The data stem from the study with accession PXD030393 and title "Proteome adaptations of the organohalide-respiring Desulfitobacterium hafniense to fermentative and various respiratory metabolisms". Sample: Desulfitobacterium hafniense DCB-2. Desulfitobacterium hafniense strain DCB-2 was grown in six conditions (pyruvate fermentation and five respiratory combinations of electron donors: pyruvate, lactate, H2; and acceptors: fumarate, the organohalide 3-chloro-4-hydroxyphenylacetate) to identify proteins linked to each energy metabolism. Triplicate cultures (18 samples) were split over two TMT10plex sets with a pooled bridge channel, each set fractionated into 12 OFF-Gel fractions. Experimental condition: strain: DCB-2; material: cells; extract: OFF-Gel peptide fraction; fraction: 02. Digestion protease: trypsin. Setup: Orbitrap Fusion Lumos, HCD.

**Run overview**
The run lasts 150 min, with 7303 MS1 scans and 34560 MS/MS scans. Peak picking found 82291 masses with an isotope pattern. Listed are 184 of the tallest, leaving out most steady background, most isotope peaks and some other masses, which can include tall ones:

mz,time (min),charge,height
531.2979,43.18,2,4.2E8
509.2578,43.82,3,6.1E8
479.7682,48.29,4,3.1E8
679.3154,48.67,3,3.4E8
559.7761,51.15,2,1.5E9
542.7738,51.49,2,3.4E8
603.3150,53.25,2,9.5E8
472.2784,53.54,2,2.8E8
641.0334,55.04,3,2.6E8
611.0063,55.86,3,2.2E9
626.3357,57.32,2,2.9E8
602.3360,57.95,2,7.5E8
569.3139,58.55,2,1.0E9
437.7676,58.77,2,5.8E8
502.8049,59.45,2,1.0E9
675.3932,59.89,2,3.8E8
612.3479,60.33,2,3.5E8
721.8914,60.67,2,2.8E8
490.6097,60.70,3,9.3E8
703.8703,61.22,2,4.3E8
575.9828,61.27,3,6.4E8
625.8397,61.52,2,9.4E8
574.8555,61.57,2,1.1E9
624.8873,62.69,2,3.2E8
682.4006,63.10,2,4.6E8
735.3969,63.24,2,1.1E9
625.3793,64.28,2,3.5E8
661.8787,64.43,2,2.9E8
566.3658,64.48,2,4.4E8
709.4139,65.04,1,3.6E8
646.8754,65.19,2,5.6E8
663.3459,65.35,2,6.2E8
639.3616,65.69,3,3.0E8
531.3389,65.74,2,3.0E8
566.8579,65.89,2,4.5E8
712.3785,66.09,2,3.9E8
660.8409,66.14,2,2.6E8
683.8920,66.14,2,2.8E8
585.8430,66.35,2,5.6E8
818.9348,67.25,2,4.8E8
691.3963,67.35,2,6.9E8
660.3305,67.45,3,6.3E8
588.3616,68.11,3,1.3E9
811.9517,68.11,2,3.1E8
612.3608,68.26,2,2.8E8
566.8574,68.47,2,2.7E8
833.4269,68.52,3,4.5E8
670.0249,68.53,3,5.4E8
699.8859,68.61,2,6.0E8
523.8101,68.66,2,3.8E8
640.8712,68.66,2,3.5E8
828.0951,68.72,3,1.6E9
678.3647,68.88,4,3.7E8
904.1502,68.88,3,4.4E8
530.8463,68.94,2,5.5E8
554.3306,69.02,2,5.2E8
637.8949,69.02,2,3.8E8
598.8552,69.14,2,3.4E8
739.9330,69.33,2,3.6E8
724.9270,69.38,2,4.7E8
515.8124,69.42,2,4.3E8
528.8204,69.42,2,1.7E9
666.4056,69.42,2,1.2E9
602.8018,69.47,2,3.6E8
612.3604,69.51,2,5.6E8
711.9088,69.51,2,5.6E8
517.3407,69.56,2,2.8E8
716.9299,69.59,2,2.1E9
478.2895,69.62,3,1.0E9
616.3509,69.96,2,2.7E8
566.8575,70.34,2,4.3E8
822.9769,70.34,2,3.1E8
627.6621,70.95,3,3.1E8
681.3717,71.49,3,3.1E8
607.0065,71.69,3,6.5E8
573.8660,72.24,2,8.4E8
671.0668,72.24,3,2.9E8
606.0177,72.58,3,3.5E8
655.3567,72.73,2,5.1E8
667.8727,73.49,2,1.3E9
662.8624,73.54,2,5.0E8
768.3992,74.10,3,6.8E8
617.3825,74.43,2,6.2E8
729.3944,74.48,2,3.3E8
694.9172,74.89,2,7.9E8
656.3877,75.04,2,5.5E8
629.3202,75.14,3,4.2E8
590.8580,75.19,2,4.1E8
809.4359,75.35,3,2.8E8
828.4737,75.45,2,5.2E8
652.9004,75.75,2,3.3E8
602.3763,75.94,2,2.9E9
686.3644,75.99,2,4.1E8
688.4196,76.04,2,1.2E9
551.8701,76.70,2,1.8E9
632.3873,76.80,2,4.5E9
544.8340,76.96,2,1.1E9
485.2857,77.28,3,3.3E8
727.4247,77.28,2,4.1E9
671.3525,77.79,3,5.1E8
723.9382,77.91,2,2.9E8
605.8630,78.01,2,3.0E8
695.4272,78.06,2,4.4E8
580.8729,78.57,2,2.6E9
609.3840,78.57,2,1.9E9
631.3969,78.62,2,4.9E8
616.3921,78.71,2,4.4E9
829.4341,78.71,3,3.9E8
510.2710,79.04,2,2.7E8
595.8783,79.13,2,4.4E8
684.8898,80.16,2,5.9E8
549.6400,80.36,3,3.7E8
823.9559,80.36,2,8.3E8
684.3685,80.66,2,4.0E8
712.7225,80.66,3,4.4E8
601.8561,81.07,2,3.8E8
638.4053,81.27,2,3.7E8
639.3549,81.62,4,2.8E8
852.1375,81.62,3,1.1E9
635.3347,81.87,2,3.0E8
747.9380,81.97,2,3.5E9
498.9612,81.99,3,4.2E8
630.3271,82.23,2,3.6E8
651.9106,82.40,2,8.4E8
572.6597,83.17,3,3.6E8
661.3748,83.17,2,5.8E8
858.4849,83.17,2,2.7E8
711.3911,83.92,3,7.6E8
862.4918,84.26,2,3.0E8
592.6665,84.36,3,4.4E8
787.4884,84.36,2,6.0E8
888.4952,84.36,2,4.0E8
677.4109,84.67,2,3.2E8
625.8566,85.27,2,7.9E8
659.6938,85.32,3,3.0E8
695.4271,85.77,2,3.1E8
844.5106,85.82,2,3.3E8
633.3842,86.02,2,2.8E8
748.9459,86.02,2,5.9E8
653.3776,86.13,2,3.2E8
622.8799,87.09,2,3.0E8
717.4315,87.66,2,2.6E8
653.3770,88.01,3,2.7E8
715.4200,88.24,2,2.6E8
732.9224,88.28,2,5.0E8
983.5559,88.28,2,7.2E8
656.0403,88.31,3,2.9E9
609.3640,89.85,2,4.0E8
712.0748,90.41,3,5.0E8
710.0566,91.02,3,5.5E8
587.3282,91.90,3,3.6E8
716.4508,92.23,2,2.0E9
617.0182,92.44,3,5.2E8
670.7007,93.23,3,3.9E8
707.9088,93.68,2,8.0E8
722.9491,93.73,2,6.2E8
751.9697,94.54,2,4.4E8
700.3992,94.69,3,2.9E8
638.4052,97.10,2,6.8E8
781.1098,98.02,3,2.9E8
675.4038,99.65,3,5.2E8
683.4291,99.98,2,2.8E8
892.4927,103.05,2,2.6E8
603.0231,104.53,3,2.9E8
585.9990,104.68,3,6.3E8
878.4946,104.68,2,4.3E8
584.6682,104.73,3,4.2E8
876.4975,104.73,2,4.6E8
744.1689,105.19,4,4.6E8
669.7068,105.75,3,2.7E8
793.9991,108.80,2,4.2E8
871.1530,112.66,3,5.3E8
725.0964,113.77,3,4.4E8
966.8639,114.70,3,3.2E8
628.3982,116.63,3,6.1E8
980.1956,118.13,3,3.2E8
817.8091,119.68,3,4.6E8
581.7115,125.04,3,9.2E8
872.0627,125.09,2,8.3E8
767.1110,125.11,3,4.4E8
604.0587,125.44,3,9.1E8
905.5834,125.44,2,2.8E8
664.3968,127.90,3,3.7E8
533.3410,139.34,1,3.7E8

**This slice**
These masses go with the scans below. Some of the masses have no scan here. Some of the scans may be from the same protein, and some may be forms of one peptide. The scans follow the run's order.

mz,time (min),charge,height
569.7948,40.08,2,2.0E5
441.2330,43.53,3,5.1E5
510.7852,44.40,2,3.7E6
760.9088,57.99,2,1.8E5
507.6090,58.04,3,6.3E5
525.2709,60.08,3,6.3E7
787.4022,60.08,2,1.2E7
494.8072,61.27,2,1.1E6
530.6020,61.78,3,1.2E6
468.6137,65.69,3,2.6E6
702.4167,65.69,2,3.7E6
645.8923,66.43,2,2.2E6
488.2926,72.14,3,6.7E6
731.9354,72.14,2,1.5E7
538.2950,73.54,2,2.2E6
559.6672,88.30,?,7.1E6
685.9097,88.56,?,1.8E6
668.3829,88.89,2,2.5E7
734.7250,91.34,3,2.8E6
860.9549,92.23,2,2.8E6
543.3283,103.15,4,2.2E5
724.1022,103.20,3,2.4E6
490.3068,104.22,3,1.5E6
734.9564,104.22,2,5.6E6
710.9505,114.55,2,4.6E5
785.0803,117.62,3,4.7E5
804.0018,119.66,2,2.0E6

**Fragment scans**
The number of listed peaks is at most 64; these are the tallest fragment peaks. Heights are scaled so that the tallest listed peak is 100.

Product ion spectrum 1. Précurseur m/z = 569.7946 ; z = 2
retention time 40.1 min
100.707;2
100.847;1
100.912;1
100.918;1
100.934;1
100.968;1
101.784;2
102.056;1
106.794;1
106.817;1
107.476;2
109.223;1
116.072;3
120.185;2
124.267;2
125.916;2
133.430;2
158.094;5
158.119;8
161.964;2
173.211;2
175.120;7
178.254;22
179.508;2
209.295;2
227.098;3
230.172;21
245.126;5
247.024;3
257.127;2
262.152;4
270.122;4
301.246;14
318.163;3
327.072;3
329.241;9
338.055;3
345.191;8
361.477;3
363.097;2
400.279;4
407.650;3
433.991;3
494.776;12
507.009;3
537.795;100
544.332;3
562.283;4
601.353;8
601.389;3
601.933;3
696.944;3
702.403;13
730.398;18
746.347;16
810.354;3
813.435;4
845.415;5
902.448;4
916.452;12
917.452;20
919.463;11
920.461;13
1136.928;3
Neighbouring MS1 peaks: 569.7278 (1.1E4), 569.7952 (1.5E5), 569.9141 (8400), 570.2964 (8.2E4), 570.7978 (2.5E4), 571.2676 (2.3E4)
Candidates, best first:
- [+229.1629]-VASGGEM[+15.9949]SR	99%
Source protein: DNA repair protein RecN (Dhaf_3483, B8FQ40)
Fragment ions: immonium E 102.056; y(1)-NH3+ 158.094; y(1)+ 175.120; tag ion 230.172; y(2)-NH3+ 245.126; y(2)+ 262.152; a(1)+ 301.246; b(1)+ 329.241; y(3)-CH4SO+ 345.191; b(2)+ 400.279; precursor-CH4SO++ 537.795; b(4)+ 544.332; b(5)+ 601.353; a(6)+ 702.403; b(6)+ 730.398; y(8)-CH4SO+ 746.347; y(8)+ 810.354; b(7)-CH4SO+ 813.435

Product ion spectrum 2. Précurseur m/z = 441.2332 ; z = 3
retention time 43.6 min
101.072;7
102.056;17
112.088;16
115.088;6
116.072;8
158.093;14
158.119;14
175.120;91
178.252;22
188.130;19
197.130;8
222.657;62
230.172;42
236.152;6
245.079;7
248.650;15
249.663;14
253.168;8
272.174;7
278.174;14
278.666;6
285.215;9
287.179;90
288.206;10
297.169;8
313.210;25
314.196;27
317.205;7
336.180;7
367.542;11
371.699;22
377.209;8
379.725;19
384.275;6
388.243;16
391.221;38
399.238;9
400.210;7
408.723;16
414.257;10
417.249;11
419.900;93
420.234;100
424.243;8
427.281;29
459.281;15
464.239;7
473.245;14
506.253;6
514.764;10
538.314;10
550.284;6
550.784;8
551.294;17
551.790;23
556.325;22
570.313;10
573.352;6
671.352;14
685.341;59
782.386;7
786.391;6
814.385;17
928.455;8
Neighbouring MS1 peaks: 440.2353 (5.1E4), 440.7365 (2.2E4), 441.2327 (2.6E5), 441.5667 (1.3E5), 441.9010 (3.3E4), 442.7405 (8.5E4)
Candidates, best first:
- [+229.1629]-M[+15.9949]EQDELRR	99%
Source protein: FAD dependent oxidoreductase (Dhaf_3145, B8G1B5)
Fragment ions: immonium Q 101.072; immonium E 102.056; immonium R-NH3 112.088; y(1)-NH3+ 158.093; y(1)+ 175.120; y(3)++ 222.657; tag ion 230.172; y(4)-H2O++ 278.174; y(4)-NH3++ 278.666; y(4)++ 287.179; y(2)-H2O+ 313.210; y(2)-NH3+ 314.196; y(5)-NH3++ 336.180; b(1)+ 377.209; internal-ELR 399.238; y(6)-NH3++ 400.210; y(6)++ 408.723; precursor-CH4SO+++ 419.900; precursor-CH4SO+++ isotope 420.234; y(3)-NH3+ 427.281; y(7)-H2O++ 464.239; y(7)++ 473.245; b(2)+ 506.253; y(4)-NH3+ 556.325; b(3)-CH4SO+ 570.313; y(4)+ 573.352; y(5)-NH3+ 671.352; b(4)-CH4SO+ 685.341; b(5)-CH4SO+ 814.385; y(7)-NH3+ 928.455

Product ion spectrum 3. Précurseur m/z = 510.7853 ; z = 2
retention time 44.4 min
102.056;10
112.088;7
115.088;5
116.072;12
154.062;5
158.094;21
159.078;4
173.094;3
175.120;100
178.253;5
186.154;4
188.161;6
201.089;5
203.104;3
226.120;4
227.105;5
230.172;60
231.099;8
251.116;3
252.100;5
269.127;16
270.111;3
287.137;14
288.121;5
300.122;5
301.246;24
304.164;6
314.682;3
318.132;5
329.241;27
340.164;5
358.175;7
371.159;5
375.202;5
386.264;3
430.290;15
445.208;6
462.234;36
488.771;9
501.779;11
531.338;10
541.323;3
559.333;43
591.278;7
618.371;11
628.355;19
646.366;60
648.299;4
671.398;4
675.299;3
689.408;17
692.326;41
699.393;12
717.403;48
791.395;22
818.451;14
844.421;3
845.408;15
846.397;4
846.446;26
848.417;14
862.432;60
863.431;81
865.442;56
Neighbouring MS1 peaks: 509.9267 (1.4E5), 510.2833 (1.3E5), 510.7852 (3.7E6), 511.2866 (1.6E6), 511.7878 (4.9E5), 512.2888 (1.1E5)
Candidates, best first:
- [+229.1629]-VTESAER	99%
Source protein: Methyl-accepting chemotaxis sensory transducer (Dhaf_4543, B8FWP6)
Fragment ions: immonium E 102.056; immonium R-NH3 112.088; y(1)-NH3+ 158.094; internal-SA 159.078; internal-AE-CO 173.094; y(1)+ 175.120; internal-AE 201.089; internal-TE-CO 203.104; tag ion 230.172; internal-TE 231.099; internal-ESA-H2O 270.111; y(2)-NH3+ 287.137; internal-ESA 288.121; internal-TES-H2O 300.122; a(1)+ 301.246; y(2)+ 304.164; internal-TES 318.132; b(1)+ 329.241; y(3)-NH3+ 358.175; y(3)+ 375.202; b(2)+ 430.290; y(4)-NH3+ 445.208; y(4)+ 462.234; precursor-H2O++ 501.779; a(3)+ 531.338; b(3)-H2O+ 541.323; b(3)+ 559.333; y(5)+ 591.278; a(4)+ 618.371; b(4)-H2O+ 628.355; b(4)+ 646.366; y(6)-NH3+ 675.299; a(5)+ 689.408; y(6)+ 692.326; b(5)-H2O+ 699.393; b(5)+ 717.403; a(6)+ 818.451; b(6)+ 846.446

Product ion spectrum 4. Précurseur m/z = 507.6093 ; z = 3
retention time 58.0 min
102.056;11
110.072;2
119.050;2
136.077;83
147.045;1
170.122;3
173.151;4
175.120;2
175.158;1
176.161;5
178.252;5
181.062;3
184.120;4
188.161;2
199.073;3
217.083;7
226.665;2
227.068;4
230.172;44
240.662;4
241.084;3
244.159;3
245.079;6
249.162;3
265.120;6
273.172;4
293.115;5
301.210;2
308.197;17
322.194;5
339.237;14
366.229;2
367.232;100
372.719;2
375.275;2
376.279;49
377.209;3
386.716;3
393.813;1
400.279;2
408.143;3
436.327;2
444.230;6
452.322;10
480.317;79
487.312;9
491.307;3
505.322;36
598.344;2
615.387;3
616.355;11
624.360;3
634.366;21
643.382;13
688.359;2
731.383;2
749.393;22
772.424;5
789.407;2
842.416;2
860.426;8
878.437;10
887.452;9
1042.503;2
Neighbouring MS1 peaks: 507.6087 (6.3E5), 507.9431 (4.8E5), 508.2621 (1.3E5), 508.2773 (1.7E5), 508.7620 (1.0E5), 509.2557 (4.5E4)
Candidates, best first:
- [+229.1629]-HLYEDEEK[+229.1629]	99%
Source protein: Transposase (Dhaf_1931, B8FR56)
Fragment ions: immonium E 102.056; immonium H 110.072; immonium Y 136.077; b(1)++ 184.120; internal-ED-CO 217.083; internal-ED-H2O 227.068; tag ion 230.172; b(2)++ 240.662; y(2)-H2O++ 244.159; internal-ED 245.079; internal-YE-CO 265.120; internal-YE 293.115; b(3)++ 322.194; a(1)+ 339.237; b(1)+ 367.232; y(1)+ 376.279; b(4)++ 386.716; internal-YED 408.143; b(5)++ 444.230; a(2)+ 452.322; b(2)+ 480.317; y(2)-H2O+ 487.312; y(2)+ 505.322; a(3)+ 615.387; y(3)-H2O+ 616.355; y(3)+ 634.366; b(3)+ 643.382; y(4)-H2O+ 731.383; y(4)+ 749.393; b(4)+ 772.424; y(5)-H2O+ 860.426; y(5)+ 878.437; b(5)+ 887.452

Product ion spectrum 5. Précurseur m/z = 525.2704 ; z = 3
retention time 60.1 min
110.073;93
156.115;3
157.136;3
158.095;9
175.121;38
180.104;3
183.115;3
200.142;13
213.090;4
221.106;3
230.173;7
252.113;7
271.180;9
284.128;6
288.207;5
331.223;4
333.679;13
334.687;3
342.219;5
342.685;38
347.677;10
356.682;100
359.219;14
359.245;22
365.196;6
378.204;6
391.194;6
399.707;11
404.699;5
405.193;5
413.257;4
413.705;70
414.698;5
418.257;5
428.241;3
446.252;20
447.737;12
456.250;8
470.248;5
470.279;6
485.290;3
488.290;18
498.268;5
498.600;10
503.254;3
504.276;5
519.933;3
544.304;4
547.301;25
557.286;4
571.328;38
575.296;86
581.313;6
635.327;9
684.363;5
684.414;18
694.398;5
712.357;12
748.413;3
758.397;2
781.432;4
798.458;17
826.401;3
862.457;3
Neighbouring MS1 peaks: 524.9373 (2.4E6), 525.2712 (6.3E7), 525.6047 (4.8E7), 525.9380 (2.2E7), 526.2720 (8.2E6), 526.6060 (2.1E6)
Candidates, best first:
- [+229.1629]-ESEHNIM[+15.9949]EALR	99%
Source protein: Glutamate--tRNA ligase (gltX, Q250Q8)
Fragment ions: immonium H 110.073; y(1)-NH3+ 158.095; y(1)+ 175.121; tag ion 230.173; internal-HN 252.113; y(2)-NH3+ 271.180; y(2)+ 288.207; a(1)+ 331.223; y(3)-NH3+ 342.219; b(4)-H2O++ 347.677; b(4)++ 356.682; b(1)+ 359.219; y(3)+ 359.245; internal-HNI 365.196; b(5)-H2O++ 404.699; b(5)-NH3++ 405.193; b(5)++ 413.705; a(2)+ 418.257; b(2)-H2O+ 428.241; b(2)+ 446.252; b(6)++ 470.248; y(4)-H2O+ 470.279; y(4)+ 488.290; a(3)+ 547.301; b(3)-H2O+ 557.286; y(5)-CH4SO+ 571.328; b(3)+ 575.296; y(5)+ 635.327; a(4)+ 684.363; y(6)-CH4SO+ 684.414; b(4)+ 712.357; y(6)+ 748.413; y(7)-CH4SO+ 798.458; b(5)+ 826.401; y(7)+ 862.457

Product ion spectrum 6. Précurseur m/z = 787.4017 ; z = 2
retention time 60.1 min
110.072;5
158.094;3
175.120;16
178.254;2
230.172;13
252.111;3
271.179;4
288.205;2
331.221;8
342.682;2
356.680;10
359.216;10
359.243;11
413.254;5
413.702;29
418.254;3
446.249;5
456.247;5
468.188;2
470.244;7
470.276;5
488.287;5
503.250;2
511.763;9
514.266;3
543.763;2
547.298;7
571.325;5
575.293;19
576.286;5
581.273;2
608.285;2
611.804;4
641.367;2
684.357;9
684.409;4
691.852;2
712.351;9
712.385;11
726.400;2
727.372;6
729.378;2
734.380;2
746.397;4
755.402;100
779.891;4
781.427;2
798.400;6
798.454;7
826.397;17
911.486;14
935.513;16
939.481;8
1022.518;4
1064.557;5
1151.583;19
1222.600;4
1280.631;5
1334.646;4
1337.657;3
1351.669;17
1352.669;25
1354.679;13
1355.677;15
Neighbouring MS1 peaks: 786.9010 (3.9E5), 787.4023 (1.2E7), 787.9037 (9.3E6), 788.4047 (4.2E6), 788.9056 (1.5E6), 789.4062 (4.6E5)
Same neutral mass as scan 5, in a different charge state and at about the same time. Recurring here: that scan's b(4)+, b(5)+, b(5)++, b(6)++, y(1)+, y(2)+, y(3)+ and y(4)+.
Candidates, best first:
- [+229.1629]-ESEHNIM[+15.9949]EALR	99%
Source protein: Glutamate--tRNA ligase (gltX, Q250Q8)
Fragment ions: immonium H 110.072; y(1)-NH3+ 158.094; y(1)+ 175.120; tag ion 230.172; y(2)-NH3+ 271.179; y(2)+ 288.205; a(1)+ 331.221; b(1)+ 359.216; y(3)+ 359.243; b(5)++ 413.702; a(2)+ 418.254; b(2)+ 446.249; internal-SEHN 468.188; b(6)++ 470.244; y(4)-H2O+ 470.276; y(4)+ 488.287; b(7)++ 543.763; a(3)+ 547.298; y(5)-CH4SO+ 571.325; b(3)+ 575.293; b(8)++ 608.285; a(4)+ 684.357; y(6)-CH4SO+ 684.409; b(4)+ 712.351; precursor-CH4SO++ 755.402; a(5)+ 798.400; y(7)-CH4SO+ 798.454; b(5)+ 826.397; a(6)+ 911.486; y(8)-CH4SO+ 935.513; b(6)+ 939.481; b(7)-CH4SO+ 1022.518; y(9)-CH4SO+ 1064.557; y(10)-CH4SO+ 1151.583; b(9)-CH4SO+ 1222.600

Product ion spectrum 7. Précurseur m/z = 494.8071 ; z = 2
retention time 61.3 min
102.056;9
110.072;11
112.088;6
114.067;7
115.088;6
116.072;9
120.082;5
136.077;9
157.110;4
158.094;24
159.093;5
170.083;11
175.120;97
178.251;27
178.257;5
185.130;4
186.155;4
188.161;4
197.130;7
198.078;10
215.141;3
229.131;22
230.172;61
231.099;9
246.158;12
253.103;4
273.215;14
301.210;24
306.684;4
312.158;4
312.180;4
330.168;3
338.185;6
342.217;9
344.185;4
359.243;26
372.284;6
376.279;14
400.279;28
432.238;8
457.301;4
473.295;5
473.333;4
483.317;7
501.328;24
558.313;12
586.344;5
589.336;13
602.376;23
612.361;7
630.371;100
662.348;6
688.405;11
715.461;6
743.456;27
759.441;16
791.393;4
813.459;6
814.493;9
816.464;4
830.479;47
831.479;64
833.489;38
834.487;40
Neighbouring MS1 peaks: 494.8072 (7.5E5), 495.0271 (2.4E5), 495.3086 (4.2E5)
Candidates, best first:
- [+229.1629]-AVTEIAR	99%
Source protein: Methyl-accepting chemotaxis sensory transducer (Dhaf_4543, B8FWP6)
Fragment ions: immonium E 102.056; immonium R-NH3 112.088; y(1)-H2O+ 157.110; y(1)-NH3+ 158.094; y(1)+ 175.120; internal-IA 185.130; y(2)-NH3+ 229.131; tag ion 230.172; internal-TE 231.099; y(2)+ 246.158; a(1)+ 273.215; b(1)+ 301.210; internal-VTE-H2O 312.158; internal-VTE 330.168; y(3)-NH3+ 342.217; internal-TEI 344.185; y(3)+ 359.243; a(2)+ 372.284; b(2)+ 400.279; a(3)+ 473.333; b(3)-H2O+ 483.317; b(3)+ 501.328; y(5)+ 589.336; a(4)+ 602.376; b(4)-H2O+ 612.361; b(4)+ 630.371; y(6)+ 688.405; a(5)+ 715.461; b(5)+ 743.456; b(6)+ 814.493

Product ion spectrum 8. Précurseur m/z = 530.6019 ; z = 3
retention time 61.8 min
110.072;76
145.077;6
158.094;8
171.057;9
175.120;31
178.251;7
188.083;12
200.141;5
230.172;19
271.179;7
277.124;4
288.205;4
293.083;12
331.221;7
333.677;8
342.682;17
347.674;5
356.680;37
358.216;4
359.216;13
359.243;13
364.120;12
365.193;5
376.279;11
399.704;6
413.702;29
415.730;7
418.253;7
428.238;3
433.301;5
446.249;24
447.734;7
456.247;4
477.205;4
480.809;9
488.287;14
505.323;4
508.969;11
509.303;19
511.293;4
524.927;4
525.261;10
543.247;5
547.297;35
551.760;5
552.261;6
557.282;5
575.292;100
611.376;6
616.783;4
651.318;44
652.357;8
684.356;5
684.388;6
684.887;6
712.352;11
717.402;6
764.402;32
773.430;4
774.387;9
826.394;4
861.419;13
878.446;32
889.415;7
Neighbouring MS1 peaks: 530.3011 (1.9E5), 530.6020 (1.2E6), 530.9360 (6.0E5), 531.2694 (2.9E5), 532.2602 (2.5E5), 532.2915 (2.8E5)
Compared with scan 5, this peptide measures about 15.99 Da heavier. The peaks in common include scan 5's b(4)+, b(4)++, b(5)+, b(5)++, y(1)+, y(2)+, y(3)+ and y(4)+. Shifted by that mass: that scan's y(5)+ to 651.318, y(6)+ to 764.402, y(7)+ to 878.446.
Candidates, best first:
- [+229.1629]-ESEHNIM[+31.9898]EALR	90%
Source protein: Glutamate--tRNA ligase (gltX, Q250Q8)
Fragment ions: immonium H 110.072; y(1)-NH3+ 158.094; y(1)+ 175.120; tag ion 230.172; y(2)-NH3+ 271.179; internal-IM[+31.9898] 277.124; y(2)+ 288.205; internal-M[+31.9898]E 293.083; a(1)+ 331.221; b(4)-H2O++ 347.674; b(4)++ 356.680; b(1)+ 359.216; y(3)+ 359.243; internal-M[+31.9898]EA 364.120; internal-HNI 365.193; b(5)++ 413.702; a(2)+ 418.253; b(2)-H2O+ 428.238; b(2)+ 446.249; internal-IM[+31.9898]EA 477.205; y(4)+ 488.287; precursor-NH3+++ 524.927; b(7)-NH3++ 543.247; a(3)+ 547.297; b(7)++ 551.760; b(7)++ isotope 552.261; b(3)-H2O+ 557.282; b(3)+ 575.292; y(5)+ 651.318; a(4)+ 684.356; b(4)+ 712.352; y(6)+ 764.402; b(5)+ 826.394; y(7)-NH3+ 861.419; y(7)+ 878.446

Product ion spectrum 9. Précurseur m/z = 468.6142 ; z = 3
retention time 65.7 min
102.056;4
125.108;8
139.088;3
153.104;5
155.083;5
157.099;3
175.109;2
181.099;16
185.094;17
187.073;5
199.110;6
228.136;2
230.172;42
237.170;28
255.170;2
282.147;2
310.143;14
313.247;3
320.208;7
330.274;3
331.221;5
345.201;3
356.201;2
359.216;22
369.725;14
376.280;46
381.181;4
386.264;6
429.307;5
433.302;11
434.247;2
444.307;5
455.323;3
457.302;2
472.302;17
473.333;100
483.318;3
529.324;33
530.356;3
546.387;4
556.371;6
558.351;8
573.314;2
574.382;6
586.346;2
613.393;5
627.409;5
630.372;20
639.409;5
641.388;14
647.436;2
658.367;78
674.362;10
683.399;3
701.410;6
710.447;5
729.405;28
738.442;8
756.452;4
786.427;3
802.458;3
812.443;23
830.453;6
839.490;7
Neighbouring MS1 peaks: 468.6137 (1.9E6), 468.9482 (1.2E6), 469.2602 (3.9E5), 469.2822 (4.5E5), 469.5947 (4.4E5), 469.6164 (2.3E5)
Candidates, best first:
- [+229.1629]-EIGEATTPK[+229.1629]	99%
Source protein: TIGR02678 family protein (Dhaf_2034, B8FRF6)
Fragment ions: immonium E 102.056; internal-TP-H2O 181.099; internal-GE 187.073; internal-TP 199.110; tag ion 230.172; y(2)++ 237.170; a(1)+ 331.221; b(1)+ 359.216; y(1)+ 376.280; a(2)+ 444.307; y(2)-H2O+ 455.323; b(2)+ 472.302; y(2)+ 473.333; b(3)+ 529.324; y(3)-H2O+ 556.371; y(3)+ 574.382; a(4)+ 630.372; b(4)+ 658.367; a(5)+ 701.410; b(5)+ 729.405; a(6)+ 802.458; b(6)-H2O+ 812.443; b(6)+ 830.453

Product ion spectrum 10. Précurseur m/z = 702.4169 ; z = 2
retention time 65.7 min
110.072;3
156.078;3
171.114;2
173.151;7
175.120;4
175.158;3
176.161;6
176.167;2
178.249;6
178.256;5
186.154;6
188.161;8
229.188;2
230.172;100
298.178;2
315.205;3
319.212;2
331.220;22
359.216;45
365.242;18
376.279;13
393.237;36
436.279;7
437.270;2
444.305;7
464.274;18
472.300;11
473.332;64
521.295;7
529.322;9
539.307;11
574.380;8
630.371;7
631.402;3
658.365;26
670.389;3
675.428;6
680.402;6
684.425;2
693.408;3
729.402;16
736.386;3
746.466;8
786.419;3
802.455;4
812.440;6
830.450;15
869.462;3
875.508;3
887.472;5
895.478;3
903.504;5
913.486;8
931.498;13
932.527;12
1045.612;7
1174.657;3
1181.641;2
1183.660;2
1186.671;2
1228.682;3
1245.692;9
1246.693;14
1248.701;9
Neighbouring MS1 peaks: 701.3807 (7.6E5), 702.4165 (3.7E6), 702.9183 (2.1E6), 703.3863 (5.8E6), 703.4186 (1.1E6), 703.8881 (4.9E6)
The same neutral mass as scan 9, in a different charge state and at about the same time. Shared peaks include scan 9's b(2)+, b(3)+, b(4)+, b(5)+, b(6)+, y(1)+, y(2)+ and y(3)+.
Candidates, best first:
- [+229.1629]-EIGEATTPK[+229.1629]	99%
Source protein: TIGR02678 family protein (Dhaf_2034, B8FRF6)
Fragment ions: internal-IG 171.114; tag ion 230.172; a(1)+ 331.220; b(1)+ 359.216; y(1)+ 376.279; a(2)+ 444.305; b(2)+ 472.300; y(2)+ 473.332; b(3)+ 529.322; y(3)+ 574.380; a(4)+ 630.371; b(4)+ 658.365; y(4)+ 675.428; precursor-H2O++ 693.408; b(5)+ 729.402; y(5)+ 746.466; a(6)+ 802.455; b(6)-H2O+ 812.440; b(6)+ 830.450; y(6)+ 875.508; a(7)+ 903.504; b(7)-H2O+ 913.486; b(7)+ 931.498; y(7)+ 932.527; y(8)+ 1045.612

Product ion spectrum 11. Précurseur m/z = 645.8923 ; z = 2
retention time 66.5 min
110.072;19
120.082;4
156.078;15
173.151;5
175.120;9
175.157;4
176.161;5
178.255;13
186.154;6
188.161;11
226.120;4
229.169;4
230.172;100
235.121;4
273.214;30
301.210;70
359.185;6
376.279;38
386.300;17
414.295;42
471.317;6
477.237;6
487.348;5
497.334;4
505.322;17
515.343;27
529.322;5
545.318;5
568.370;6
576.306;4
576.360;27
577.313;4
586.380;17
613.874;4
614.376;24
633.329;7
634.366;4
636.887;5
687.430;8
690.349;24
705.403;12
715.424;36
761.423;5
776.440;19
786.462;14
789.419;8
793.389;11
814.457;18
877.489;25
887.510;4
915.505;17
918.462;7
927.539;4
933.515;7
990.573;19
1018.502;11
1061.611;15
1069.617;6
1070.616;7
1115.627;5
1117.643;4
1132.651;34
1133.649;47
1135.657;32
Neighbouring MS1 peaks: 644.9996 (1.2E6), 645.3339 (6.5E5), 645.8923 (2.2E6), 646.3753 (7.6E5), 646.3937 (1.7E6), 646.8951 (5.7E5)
Candidates, best first:
- [+229.1629]-ALTAEAEK[+229.1629]	99%
Source protein: Methyl-accepting chemotaxis sensory transducer (Dhaf_4543, B8FWP6)
Fragment ions: tag ion 230.172; a(1)+ 273.214; b(1)+ 301.210; y(1)+ 376.279; a(2)+ 386.300; b(2)+ 414.295; a(3)+ 487.348; b(3)-H2O+ 497.334; y(2)+ 505.322; b(3)+ 515.343; b(4)-H2O+ 568.370; y(3)+ 576.360; b(4)+ 586.380; precursor-H2O++ 636.887; a(5)+ 687.430; y(4)+ 705.403; b(5)+ 715.424; y(5)+ 776.440; b(6)+ 786.462; y(6)+ 877.489; a(7)+ 887.510; b(7)+ 915.505; y(7)+ 990.573

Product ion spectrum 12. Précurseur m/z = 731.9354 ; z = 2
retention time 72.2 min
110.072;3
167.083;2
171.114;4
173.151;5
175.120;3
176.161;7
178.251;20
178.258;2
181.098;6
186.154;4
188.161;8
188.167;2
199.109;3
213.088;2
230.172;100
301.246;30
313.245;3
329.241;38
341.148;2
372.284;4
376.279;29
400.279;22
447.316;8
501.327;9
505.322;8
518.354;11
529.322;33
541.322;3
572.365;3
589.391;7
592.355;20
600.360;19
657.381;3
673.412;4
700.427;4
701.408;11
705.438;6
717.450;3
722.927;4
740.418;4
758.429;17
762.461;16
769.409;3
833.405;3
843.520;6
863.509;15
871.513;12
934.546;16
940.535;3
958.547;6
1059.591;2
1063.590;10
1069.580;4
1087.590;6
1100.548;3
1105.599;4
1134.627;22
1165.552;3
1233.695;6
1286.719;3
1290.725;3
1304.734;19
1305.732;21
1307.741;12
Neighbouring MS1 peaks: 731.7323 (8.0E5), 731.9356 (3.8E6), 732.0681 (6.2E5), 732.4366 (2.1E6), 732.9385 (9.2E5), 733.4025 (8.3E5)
Candidates, best first:
- [+229.1629]-VAEATGLSEK[+229.1629]	99%
Source protein: Transposase (Dhaf_1931, B8FR56)
Fragment ions: internal-GL 171.114; tag ion 230.172; a(1)+ 301.246; b(1)+ 329.241; a(2)+ 372.284; y(1)+ 376.279; b(2)+ 400.279; a(3)+ 501.327; y(2)+ 505.322; b(3)+ 529.322; a(4)+ 572.365; y(3)+ 592.355; b(4)+ 600.360; a(5)+ 673.412; b(5)+ 701.408; y(4)+ 705.438; precursor-H2O++ 722.927; b(6)-H2O+ 740.418; b(6)+ 758.429; y(5)+ 762.461; a(7)+ 843.520; y(6)+ 863.509; b(7)+ 871.513; y(7)+ 934.546; b(8)-H2O+ 940.535; b(8)+ 958.547; a(9)+ 1059.591; y(8)+ 1063.590; b(9)-H2O+ 1069.580; b(9)+ 1087.590; y(9)+ 1134.627

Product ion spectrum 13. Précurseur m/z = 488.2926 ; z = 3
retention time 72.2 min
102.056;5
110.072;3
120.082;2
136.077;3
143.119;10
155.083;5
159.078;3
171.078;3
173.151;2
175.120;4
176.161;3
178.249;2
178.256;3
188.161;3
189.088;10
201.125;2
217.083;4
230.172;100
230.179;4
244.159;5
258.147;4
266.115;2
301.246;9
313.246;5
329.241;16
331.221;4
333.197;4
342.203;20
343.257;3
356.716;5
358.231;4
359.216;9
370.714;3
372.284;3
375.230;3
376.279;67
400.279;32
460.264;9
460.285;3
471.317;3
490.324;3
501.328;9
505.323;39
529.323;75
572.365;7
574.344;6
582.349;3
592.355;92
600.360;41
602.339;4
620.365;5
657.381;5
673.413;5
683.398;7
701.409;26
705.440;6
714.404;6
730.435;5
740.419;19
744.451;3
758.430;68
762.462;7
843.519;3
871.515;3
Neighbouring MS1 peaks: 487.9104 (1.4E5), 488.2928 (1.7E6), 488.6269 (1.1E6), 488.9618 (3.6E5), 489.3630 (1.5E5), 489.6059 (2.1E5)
The same neutral mass as scan 12, at another charge and at about the same time. Shared peaks include scan 12's b(5)+, b(6)+, b(7)+, y(1)+, y(2)+, y(3)+, y(4)+ and y(5)+.
Candidates, best first:
- [+229.1629]-VAEATGLSEK[+229.1629]	99%
Source protein: Transposase (Dhaf_1931, B8FR56)
Fragment ions: immonium E 102.056; internal-TG 159.078; internal-SE-CO 189.088; internal-LS 201.125; internal-SE 217.083; tag ion 230.172; y(2)-H2O++ 244.159; internal-GLS 258.147; a(1)+ 301.246; b(1)+ 329.241; a(2)+ 372.284; y(1)+ 376.279; b(2)+ 400.279; a(3)+ 501.328; y(2)+ 505.323; b(3)+ 529.323; a(4)+ 572.365; y(3)-H2O+ 574.344; b(4)-H2O+ 582.349; y(3)+ 592.355; b(4)+ 600.360; a(5)+ 673.413; b(5)-H2O+ 683.398; b(5)+ 701.409; y(4)+ 705.440; a(6)+ 730.435; b(6)-H2O+ 740.419; y(5)-H2O+ 744.451; b(6)+ 758.430; y(5)+ 762.462; a(7)+ 843.519; b(7)+ 871.515

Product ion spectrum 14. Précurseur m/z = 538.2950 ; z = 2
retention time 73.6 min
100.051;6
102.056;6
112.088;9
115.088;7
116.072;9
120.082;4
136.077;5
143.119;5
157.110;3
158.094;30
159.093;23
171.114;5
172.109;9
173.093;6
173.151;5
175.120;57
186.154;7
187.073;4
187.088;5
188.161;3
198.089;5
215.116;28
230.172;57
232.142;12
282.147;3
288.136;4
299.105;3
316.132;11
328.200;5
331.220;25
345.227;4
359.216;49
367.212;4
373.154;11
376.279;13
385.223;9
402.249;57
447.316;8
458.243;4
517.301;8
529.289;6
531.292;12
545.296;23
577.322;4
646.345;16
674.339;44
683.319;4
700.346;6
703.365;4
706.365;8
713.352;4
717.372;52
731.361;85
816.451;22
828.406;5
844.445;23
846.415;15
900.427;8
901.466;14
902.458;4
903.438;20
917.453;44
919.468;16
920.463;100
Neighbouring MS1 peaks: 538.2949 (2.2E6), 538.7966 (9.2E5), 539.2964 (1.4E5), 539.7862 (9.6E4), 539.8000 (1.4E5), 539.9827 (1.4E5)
Candidates, best first:
- [+229.1629]-EWEGLGR	99%
Source protein: FAD dependent oxidoreductase (Dhaf_3145, B8G1B5)
Fragment ions: immonium E 102.056; immonium R-NH3 112.088; internal-GL-CO 143.119; y(1)-H2O+ 157.110; y(1)-NH3+ 158.094; immonium W 159.093; internal-GL 171.114; y(1)+ 175.120; internal-EG 187.073; y(2)-NH3+ 215.116; tag ion 230.172; y(2)+ 232.142; internal-WE-CO 288.136; internal-WE 316.132; y(3)-NH3+ 328.200; a(1)+ 331.220; y(3)+ 345.227; b(1)+ 359.216; internal-WEG 373.154; y(4)-NH3+ 385.223; y(4)+ 402.249; a(2)+ 517.301; precursor-H2O++ 529.289; y(5)+ 531.292; b(2)+ 545.296; a(3)+ 646.345; b(3)+ 674.339; y(6)-NH3+ 700.346; a(4)+ 703.365; b(4)-H2O+ 713.352; y(6)+ 717.372; b(4)+ 731.361; a(5)+ 816.451; b(5)+ 844.445; b(6)+ 901.466

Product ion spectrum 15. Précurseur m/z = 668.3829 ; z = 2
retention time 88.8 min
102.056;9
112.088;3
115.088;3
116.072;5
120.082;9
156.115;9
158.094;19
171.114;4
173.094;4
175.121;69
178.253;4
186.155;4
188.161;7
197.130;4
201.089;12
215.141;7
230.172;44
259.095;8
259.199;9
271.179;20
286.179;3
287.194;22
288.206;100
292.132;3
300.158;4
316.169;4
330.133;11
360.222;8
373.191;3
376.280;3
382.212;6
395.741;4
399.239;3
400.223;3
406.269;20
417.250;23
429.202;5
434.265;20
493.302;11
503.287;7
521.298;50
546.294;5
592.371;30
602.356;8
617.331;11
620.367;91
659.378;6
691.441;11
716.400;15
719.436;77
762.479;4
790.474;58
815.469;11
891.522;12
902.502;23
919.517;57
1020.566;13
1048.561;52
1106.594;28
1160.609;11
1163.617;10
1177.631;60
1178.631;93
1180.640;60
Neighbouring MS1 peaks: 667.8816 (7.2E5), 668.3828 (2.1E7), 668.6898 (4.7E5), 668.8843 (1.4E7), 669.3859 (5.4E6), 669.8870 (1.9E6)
Candidates, best first:
- [+229.1629]-GFSVVAEEIR	99%
Source protein: Methyl-accepting chemotaxis sensory transducer (Dhaf_4543, B8FWP6)
Fragment ions: immonium E 102.056; immonium R-NH3 112.088; immonium F 120.082; y(1)-NH3+ 158.094; internal-VA 171.114; internal-AE-CO 173.094; y(1)+ 175.121; internal-AE 201.089; tag ion 230.172; internal-EE 259.095; a(1)+ 259.199; y(2)-NH3+ 271.179; internal-SVV 286.179; b(1)+ 287.194; y(2)+ 288.206; internal-VAE 300.158; internal-AEE 330.133; y(3)-H2O+ 399.239; y(3)-NH3+ 400.223; a(2)+ 406.269; y(3)+ 417.250; internal-VAEE 429.202; b(2)+ 434.265; a(3)+ 493.302; b(3)-H2O+ 503.287; b(3)+ 521.298; y(4)+ 546.294; a(4)+ 592.371; b(4)-H2O+ 602.356; y(5)+ 617.331; b(4)+ 620.367; precursor-H2O++ 659.378; a(5)+ 691.441; y(6)+ 716.400; b(5)+ 719.436; a(6)+ 762.479; b(6)+ 790.474; y(7)+ 815.469; a(7)+ 891.522; y(8)+ 902.502; b(7)+ 919.517; a(8)+ 1020.566; b(8)+ 1048.561

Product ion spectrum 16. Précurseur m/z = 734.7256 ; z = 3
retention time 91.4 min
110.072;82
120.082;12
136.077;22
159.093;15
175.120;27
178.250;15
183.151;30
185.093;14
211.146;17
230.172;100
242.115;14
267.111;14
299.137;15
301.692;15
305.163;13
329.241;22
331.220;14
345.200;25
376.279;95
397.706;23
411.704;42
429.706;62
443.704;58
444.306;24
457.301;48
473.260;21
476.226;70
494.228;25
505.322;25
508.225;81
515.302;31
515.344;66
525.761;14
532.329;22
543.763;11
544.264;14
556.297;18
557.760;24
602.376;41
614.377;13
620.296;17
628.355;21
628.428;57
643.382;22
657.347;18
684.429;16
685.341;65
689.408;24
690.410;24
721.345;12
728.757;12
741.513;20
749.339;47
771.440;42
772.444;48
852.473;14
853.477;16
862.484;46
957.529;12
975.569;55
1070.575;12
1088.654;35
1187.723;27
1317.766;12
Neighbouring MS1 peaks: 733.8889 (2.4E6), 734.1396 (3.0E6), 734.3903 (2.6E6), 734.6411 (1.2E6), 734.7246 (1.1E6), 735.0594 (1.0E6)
Candidates, best first:
- [+229.1629]-DQM[+15.9949]EHEVLLQTTPLFR	99%
Source protein: TIGR02678 family protein (Dhaf_2034, B8FRF6)
Fragment ions: immonium H 110.072; immonium F 120.082; y(1)+ 175.120; tag ion 230.172; y(2)-NH3+ 305.163; b(1)+ 345.200; b(5)++ 443.704; b(2)+ 473.260; b(6)++ 508.225; y(4)-NH3+ 515.302; y(4)+ 532.329; b(3)-CH4SO+ 556.297; b(7)++ 557.760; b(3)+ 620.296; b(4)-CH4SO+ 685.341; a(4)+ 721.345; b(4)+ 749.339; y(7)+ 862.484; y(8)+ 975.569; y(9)+ 1088.654; y(10)+ 1187.723

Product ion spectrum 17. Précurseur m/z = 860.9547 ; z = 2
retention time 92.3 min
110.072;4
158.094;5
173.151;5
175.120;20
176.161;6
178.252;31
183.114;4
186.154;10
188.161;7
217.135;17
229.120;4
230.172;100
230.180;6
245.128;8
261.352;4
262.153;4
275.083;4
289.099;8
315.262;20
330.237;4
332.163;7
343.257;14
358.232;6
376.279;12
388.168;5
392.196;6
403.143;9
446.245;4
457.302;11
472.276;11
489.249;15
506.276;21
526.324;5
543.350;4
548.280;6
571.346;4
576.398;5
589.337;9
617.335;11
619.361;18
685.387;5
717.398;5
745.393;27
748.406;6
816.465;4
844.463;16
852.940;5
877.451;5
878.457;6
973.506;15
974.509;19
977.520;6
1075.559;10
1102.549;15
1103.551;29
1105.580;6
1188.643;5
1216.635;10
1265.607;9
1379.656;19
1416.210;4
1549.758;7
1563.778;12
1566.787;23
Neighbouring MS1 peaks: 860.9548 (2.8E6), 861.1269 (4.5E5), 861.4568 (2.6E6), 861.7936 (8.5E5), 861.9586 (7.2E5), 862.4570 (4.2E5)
Candidates, best first:
- [+229.1629]-LNC[+57.0215]QVEELPFSR	99%
Source protein: FAD dependent oxidoreductase (Dhaf_3145, B8G1B5)
Fragment ions: y(1)-NH3+ 158.094; y(1)+ 175.120; tag ion 230.172; y(2)-NH3+ 245.128; y(2)+ 262.153; a(1)+ 315.262; internal-PFS 332.163; b(1)+ 343.257; internal-C[+57.0215]QV 388.168; y(3)-NH3+ 392.196; internal-NC[+57.0215]Q 403.143; b(2)+ 457.302; y(4)-NH3+ 489.249; y(4)+ 506.276; a(3)+ 589.337; b(3)+ 617.335; y(5)+ 619.361; a(4)+ 717.398; b(4)+ 745.393; y(6)+ 748.406; a(5)+ 816.465; b(5)+ 844.463; y(7)+ 877.451; y(7)+ isotope 878.457; b(6)+ 973.506; b(6)+ isotope 974.509; b(7)+ 1102.549

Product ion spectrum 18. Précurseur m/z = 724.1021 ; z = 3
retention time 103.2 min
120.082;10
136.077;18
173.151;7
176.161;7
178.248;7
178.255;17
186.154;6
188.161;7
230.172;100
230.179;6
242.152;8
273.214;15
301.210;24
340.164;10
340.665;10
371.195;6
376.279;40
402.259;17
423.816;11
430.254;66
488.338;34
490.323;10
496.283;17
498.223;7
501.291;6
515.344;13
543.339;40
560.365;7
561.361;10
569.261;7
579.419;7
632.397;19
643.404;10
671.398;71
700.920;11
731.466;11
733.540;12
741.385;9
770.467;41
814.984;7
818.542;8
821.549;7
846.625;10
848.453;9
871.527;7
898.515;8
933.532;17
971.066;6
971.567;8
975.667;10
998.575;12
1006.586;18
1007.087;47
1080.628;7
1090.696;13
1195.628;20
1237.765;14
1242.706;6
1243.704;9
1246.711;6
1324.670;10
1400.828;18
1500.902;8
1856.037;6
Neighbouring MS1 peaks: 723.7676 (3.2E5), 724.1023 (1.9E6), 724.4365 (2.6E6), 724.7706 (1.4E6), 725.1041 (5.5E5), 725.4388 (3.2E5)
Candidates, best first:
- [+229.1629]-AEIQVYFDELK[+229.1629]K[+229.1629]	99%
Source protein: Transcriptional regulator, GntR family (Dhaf_1338, B8G276)
Fragment ions: immonium F 120.082; immonium Y 136.077; tag ion 230.172; internal-IQ 242.152; a(1)+ 273.214; b(1)+ 301.210; internal-EIQ 371.195; y(1)+ 376.279; a(2)+ 402.259; y(3)++ 423.816; b(2)+ 430.254; y(4)++ 488.338; a(3)+ 515.344; b(3)+ 543.339; a(4)+ 643.404; b(4)+ 671.398; y(7)++ 700.920; y(2)+ 733.540; b(5)+ 770.467; y(3)+ 846.625; b(6)+ 933.532; y(4)+ 975.667; y(5)+ 1090.696; b(8)+ 1195.628; y(6)+ 1237.765; b(9)+ 1324.670; y(7)+ 1400.828

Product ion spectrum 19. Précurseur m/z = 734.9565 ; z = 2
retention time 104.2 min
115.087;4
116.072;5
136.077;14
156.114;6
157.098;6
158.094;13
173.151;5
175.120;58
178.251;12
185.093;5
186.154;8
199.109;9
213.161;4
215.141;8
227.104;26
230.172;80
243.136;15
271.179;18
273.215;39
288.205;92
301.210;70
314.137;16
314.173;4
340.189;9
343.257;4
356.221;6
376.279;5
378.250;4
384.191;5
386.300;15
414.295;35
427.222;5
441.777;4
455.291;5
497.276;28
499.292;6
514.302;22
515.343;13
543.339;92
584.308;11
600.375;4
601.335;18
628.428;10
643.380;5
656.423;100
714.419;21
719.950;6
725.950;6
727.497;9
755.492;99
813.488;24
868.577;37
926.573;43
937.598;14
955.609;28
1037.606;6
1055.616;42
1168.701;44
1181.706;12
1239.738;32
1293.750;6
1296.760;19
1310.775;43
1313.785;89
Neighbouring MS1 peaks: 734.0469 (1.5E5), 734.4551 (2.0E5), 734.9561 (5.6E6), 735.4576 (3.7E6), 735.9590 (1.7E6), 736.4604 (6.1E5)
Candidates, best first:
- [+229.1629]-AIELVISPEIR	99%
Source protein: FAD dependent oxidoreductase (Dhaf_3145, B8G1B5)
Fragment ions: internal-SP-CO 157.098; y(1)-NH3+ 158.094; y(1)+ 175.120; internal-SP 185.093; internal-PE-CO 199.109; internal-LV 213.161; internal-IE-CO 215.141; internal-PE 227.104; tag ion 230.172; internal-IE 243.136; y(2)-NH3+ 271.179; a(1)+ 273.215; y(2)+ 288.205; b(1)+ 301.210; internal-SPE 314.137; internal-PEI 340.189; internal-IEL 356.221; a(2)+ 386.300; b(2)+ 414.295; internal-ISPE 427.222; internal-IELV 455.291; y(4)-NH3+ 497.276; y(4)+ 514.302; a(3)+ 515.343; b(3)+ 543.339; y(5)-NH3+ 584.308; y(5)+ 601.335; a(4)+ 628.428; b(4)+ 656.423; y(6)+ 714.419; precursor-H2O++ 725.950; a(5)+ 727.497; b(5)+ 755.492; y(7)+ 813.488; b(6)+ 868.577; y(8)+ 926.573; b(7)-H2O+ 937.598; b(7)+ 955.609; y(9)-H2O+ 1037.606; y(9)+ 1055.616; y(10)+ 1168.701; b(9)+ 1181.706

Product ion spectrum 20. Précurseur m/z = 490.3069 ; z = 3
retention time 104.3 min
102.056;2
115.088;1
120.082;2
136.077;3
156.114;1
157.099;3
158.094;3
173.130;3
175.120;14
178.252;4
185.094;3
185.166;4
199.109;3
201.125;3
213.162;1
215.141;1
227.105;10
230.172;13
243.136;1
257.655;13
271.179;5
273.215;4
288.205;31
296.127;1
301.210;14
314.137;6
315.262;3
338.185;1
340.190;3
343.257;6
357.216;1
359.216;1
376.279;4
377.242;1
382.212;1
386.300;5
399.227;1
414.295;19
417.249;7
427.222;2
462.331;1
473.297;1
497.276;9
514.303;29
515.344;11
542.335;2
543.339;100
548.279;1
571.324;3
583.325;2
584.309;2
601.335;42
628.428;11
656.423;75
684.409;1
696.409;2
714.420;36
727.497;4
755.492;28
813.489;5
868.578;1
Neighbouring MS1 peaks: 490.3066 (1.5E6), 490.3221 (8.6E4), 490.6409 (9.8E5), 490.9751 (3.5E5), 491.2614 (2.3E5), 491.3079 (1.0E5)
Same neutral mass as scan 19, in a different charge state and at about the same time. Shared peaks include scan 19's b(5)+, b(6)+, y(1)+, y(2)+, y(4)+, y(5)+, y(6)+ and y(7)+.
Candidates, best first:
- [+229.1629]-AIELVISPEIR	99%
Source protein: FAD dependent oxidoreductase (Dhaf_3145, B8G1B5)
Fragment ions: immonium E 102.056; internal-SP-CO 157.099; y(1)-NH3+ 158.094; internal-IS-CO 173.130; y(1)+ 175.120; internal-SP 185.094; internal-LV-CO 185.166; internal-PE-CO 199.109; internal-IS 201.125; internal-LV 213.162; internal-IE-CO 215.141; internal-PE 227.105; tag ion 230.172; internal-IE 243.136; y(4)++ 257.655; y(2)-NH3+ 271.179; a(1)+ 273.215; y(2)+ 288.205; internal-SPE-H2O 296.127; b(1)+ 301.210; internal-SPE 314.137; internal-PEI 340.190; a(2)+ 386.300; b(2)+ 414.295; y(3)+ 417.249; internal-ISPE 427.222; y(4)-NH3+ 497.276; y(4)+ 514.303; a(3)+ 515.344; b(3)+ 543.339; y(5)-H2O+ 583.325; y(5)-NH3+ 584.309; y(5)+ 601.335; a(4)+ 628.428; b(4)+ 656.423; y(6)-H2O+ 696.409; y(6)+ 714.420; a(5)+ 727.497; b(5)+ 755.492; y(7)+ 813.489; b(6)+ 868.578

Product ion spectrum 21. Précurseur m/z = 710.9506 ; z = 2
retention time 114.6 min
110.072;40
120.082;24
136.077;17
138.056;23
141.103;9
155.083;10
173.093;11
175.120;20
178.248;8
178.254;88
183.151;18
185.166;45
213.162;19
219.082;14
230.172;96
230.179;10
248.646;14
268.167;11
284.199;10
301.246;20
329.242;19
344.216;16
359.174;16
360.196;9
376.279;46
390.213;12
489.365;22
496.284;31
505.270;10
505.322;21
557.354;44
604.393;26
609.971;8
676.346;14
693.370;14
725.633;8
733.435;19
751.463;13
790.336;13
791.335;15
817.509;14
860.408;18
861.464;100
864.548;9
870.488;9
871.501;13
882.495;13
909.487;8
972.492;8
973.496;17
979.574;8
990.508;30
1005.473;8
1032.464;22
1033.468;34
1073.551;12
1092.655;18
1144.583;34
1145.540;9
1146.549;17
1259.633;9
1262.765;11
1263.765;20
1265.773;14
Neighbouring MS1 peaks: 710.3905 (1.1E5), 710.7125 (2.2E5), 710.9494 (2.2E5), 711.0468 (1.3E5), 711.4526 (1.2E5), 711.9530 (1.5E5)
Candidates, best first:
- [+229.1629]-VLDLFVEK[+229.1629]	99%
Source protein: Glutamate--tRNA ligase (gltX, Q250Q8)
Fragment ions: immonium F 120.082; tag ion 230.172; a(1)+ 301.246; b(1)+ 329.242; y(1)+ 376.279; y(2)+ 505.322; b(3)+ 557.354; y(3)+ 604.393; y(4)+ 751.463; b(5)+ 817.509; y(5)+ 864.548; y(6)+ 979.574; y(7)+ 1092.655

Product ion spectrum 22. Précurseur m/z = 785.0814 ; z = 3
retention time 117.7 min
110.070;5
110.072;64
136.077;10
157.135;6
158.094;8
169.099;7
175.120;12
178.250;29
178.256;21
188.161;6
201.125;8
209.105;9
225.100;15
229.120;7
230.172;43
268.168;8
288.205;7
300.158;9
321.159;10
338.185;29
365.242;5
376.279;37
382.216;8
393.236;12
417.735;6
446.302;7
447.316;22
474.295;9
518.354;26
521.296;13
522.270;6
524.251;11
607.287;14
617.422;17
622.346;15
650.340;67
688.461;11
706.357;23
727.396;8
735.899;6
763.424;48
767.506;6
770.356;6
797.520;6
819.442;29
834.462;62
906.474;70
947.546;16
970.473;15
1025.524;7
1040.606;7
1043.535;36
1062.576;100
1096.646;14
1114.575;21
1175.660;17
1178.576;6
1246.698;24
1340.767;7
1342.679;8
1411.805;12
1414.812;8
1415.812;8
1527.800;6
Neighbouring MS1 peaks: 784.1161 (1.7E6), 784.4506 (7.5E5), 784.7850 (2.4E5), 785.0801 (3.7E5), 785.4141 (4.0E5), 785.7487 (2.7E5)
Candidates, best first:
- [+229.1629]-YQEIAIDIAHSIVM[+15.9949]GEYR	99%
Source protein: Transcriptional regulator, GntR family (Dhaf_1338, B8G276)
Fragment ions: immonium H 110.072; immonium Y 136.077; y(1)-NH3+ 158.094; y(1)+ 175.120; internal-SI 201.125; internal-AH 209.105; internal-HS 225.100; internal-ID 229.120; tag ion 230.172; internal-AID 300.158; y(2)-NH3+ 321.159; y(2)+ 338.185; a(1)+ 365.242; b(1)+ 393.236; b(2)+ 521.296; y(4)+ 524.251; y(5)-CH4SO+ 607.287; a(3)+ 622.346; b(3)+ 650.340; y(6)-CH4SO+ 706.357; b(11)++ 735.899; b(4)+ 763.424; y(6)+ 770.356; y(7)-CH4SO+ 819.442; b(5)+ 834.462; y(8)-CH4SO+ 906.474; b(6)+ 947.546; y(8)+ 970.473; y(9)-CH4SO+ 1043.535; b(7)+ 1062.576; y(10)-CH4SO+ 1114.575; b(8)+ 1175.660; y(10)+ 1178.576; b(9)+ 1246.698; y(12)-CH4SO+ 1342.679

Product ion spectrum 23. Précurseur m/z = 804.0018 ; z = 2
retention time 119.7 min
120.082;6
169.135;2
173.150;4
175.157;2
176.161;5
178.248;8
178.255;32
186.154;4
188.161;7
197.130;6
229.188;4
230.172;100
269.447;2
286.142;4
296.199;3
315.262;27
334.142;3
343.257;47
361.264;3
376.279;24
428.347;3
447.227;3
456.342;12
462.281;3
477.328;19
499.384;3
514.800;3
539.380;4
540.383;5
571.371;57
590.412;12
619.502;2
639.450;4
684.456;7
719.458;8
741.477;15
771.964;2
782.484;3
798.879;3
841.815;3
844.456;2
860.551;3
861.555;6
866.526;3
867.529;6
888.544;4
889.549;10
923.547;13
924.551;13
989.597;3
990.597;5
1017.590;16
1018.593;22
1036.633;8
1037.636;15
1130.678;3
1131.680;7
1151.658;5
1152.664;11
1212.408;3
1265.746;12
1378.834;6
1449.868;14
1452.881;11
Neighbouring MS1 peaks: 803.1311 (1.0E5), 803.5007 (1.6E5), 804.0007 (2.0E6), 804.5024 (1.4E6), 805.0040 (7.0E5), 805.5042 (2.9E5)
Candidates, best first:
- [+229.1629]-LLDLGFEITK[+229.1629]	90%
- [+229.1629]-LLDLGFELTK[+229.1629]	10%
Source protein: Transposase (Dhaf_1931, B8FR56)
Fragment ions for the first candidate: immonium F 120.082; tag ion 230.172; internal-DLG 286.142; a(1)+ 315.262; internal-GFE 334.142; b(1)+ 343.257; y(1)+ 376.279; a(2)+ 428.347; internal-LGFE 447.227; b(2)+ 456.342; y(6)++ 462.281; y(2)+ 477.328; b(3)+ 571.371; y(3)+ 590.412; b(4)+ 684.456; y(4)+ 719.458; b(5)+ 741.477; a(6)+ 860.551; y(5)+ 866.526; b(6)+ 888.544; y(6)+ 923.547; y(6)+ isotope 924.551; a(7)+ 989.597; b(7)+ 1017.590; y(7)+ 1036.633; b(8)+ 1130.678; y(8)+ 1151.658

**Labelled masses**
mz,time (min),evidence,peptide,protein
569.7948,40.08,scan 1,[+229.1629]-VASGGEM[+15.9949]SR,DNA repair protein RecN (B8FQ40)
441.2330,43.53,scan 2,[+229.1629]-M[+15.9949]EQDELRR,FAD dependent oxidoreductase (B8G1B5)
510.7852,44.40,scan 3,[+229.1629]-VTESAER,Methyl-accepting chemotaxis sensory transducer (B8FWP6)
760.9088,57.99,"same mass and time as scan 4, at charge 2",[+229.1629]-HLYEDEEK[+229.1629],Transposase (B8FR56)
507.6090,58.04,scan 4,[+229.1629]-HLYEDEEK[+229.1629],Transposase (B8FR56)
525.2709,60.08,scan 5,[+229.1629]-ESEHNIM[+15.9949]EALR,gltX
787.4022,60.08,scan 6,[+229.1629]-ESEHNIM[+15.9949]EALR,gltX
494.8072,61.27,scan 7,[+229.1629]-AVTEIAR,Methyl-accepting chemotaxis sensory transducer (B8FWP6)
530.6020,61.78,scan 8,[+229.1629]-ESEHNIM[+31.9898]EALR,gltX
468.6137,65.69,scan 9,[+229.1629]-EIGEATTPK[+229.1629],TIGR02678 family protein (B8FRF6)
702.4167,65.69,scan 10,[+229.1629]-EIGEATTPK[+229.1629],TIGR02678 family protein (B8FRF6)
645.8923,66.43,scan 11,[+229.1629]-ALTAEAEK[+229.1629],Methyl-accepting chemotaxis sensory transducer (B8FWP6)
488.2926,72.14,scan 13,[+229.1629]-VAEATGLSEK[+229.1629],Transposase (B8FR56)
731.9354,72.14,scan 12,[+229.1629]-VAEATGLSEK[+229.1629],Transposase (B8FR56)
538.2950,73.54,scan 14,[+229.1629]-EWEGLGR,FAD dependent oxidoreductase (B8G1B5)
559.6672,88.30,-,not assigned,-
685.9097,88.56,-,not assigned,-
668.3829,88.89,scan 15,[+229.1629]-GFSVVAEEIR,Methyl-accepting chemotaxis sensory transducer (B8FWP6)
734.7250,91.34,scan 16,[+229.1629]-DQM[+15.9949]EHEVLLQTTPLFR,TIGR02678 family protein (B8FRF6)
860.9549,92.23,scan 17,[+229.1629]-LNC[+57.0215]QVEELPFSR,FAD dependent oxidoreductase (B8G1B5)
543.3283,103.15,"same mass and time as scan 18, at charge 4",[+229.1629]-AEIQVYFDELK[+229.1629]K[+229.1629],"Transcriptional regulator, GntR family (B8G276)"
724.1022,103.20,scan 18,[+229.1629]-AEIQVYFDELK[+229.1629]K[+229.1629],"Transcriptional regulator, GntR family (B8G276)"
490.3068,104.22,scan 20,[+229.1629]-AIELVISPEIR,FAD dependent oxidoreductase (B8G1B5)
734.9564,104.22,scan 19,[+229.1629]-AIELVISPEIR,FAD dependent oxidoreductase (B8G1B5)
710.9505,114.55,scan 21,[+229.1629]-VLDLFVEK[+229.1629],gltX
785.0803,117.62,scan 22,[+229.1629]-YQEIAIDIAHSIVM[+15.9949]GEYR,"Transcriptional regulator, GntR family (B8G276)"
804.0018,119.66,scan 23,[+229.1629]-LLDLGFEITK[+229.1629],Transposase (B8FR56)

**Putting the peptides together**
- Scans 2, 14, 17, 19 and 20: 4 peptides of FAD dependent oxidoreductase (Dhaf_3145, B8G1B5). These scans cover residues 5-12, 491-497, 565-576 and 683-693 of its 769 residues.
- Scans 3, 7, 11 and 15: 4 peptides of Methyl-accepting chemotaxis sensory transducer (Dhaf_4543, B8FWP6). These scans cover residues 35-42, 312-318, 391-397 and 513-522 of its 663 residues.
- Scans 4, 12, 13 and 23: 3 peptides of Transposase (Dhaf_1931, B8FR56). These scans cover residues 145-152 and 282-301 of its 308 residues.
- Scans 5, 6, 8 and 21: 2 peptides of Glutamate--tRNA ligase (gltX, Q250Q8). These scans cover residues 51-61 and 407-414 of its 488 residues.
- Scans 9, 10 and 16: 2 peptides of TIGR02678 family protein (Dhaf_2034, B8FRF6). These scans cover residues 157-172 and 198-206 of its 384 residues.
- Scans 18 and 22: 2 peptides of Transcriptional regulator, GntR family (Dhaf_1338, B8G276). These scans cover residues 7-24 and 86-97 of its 201 residues.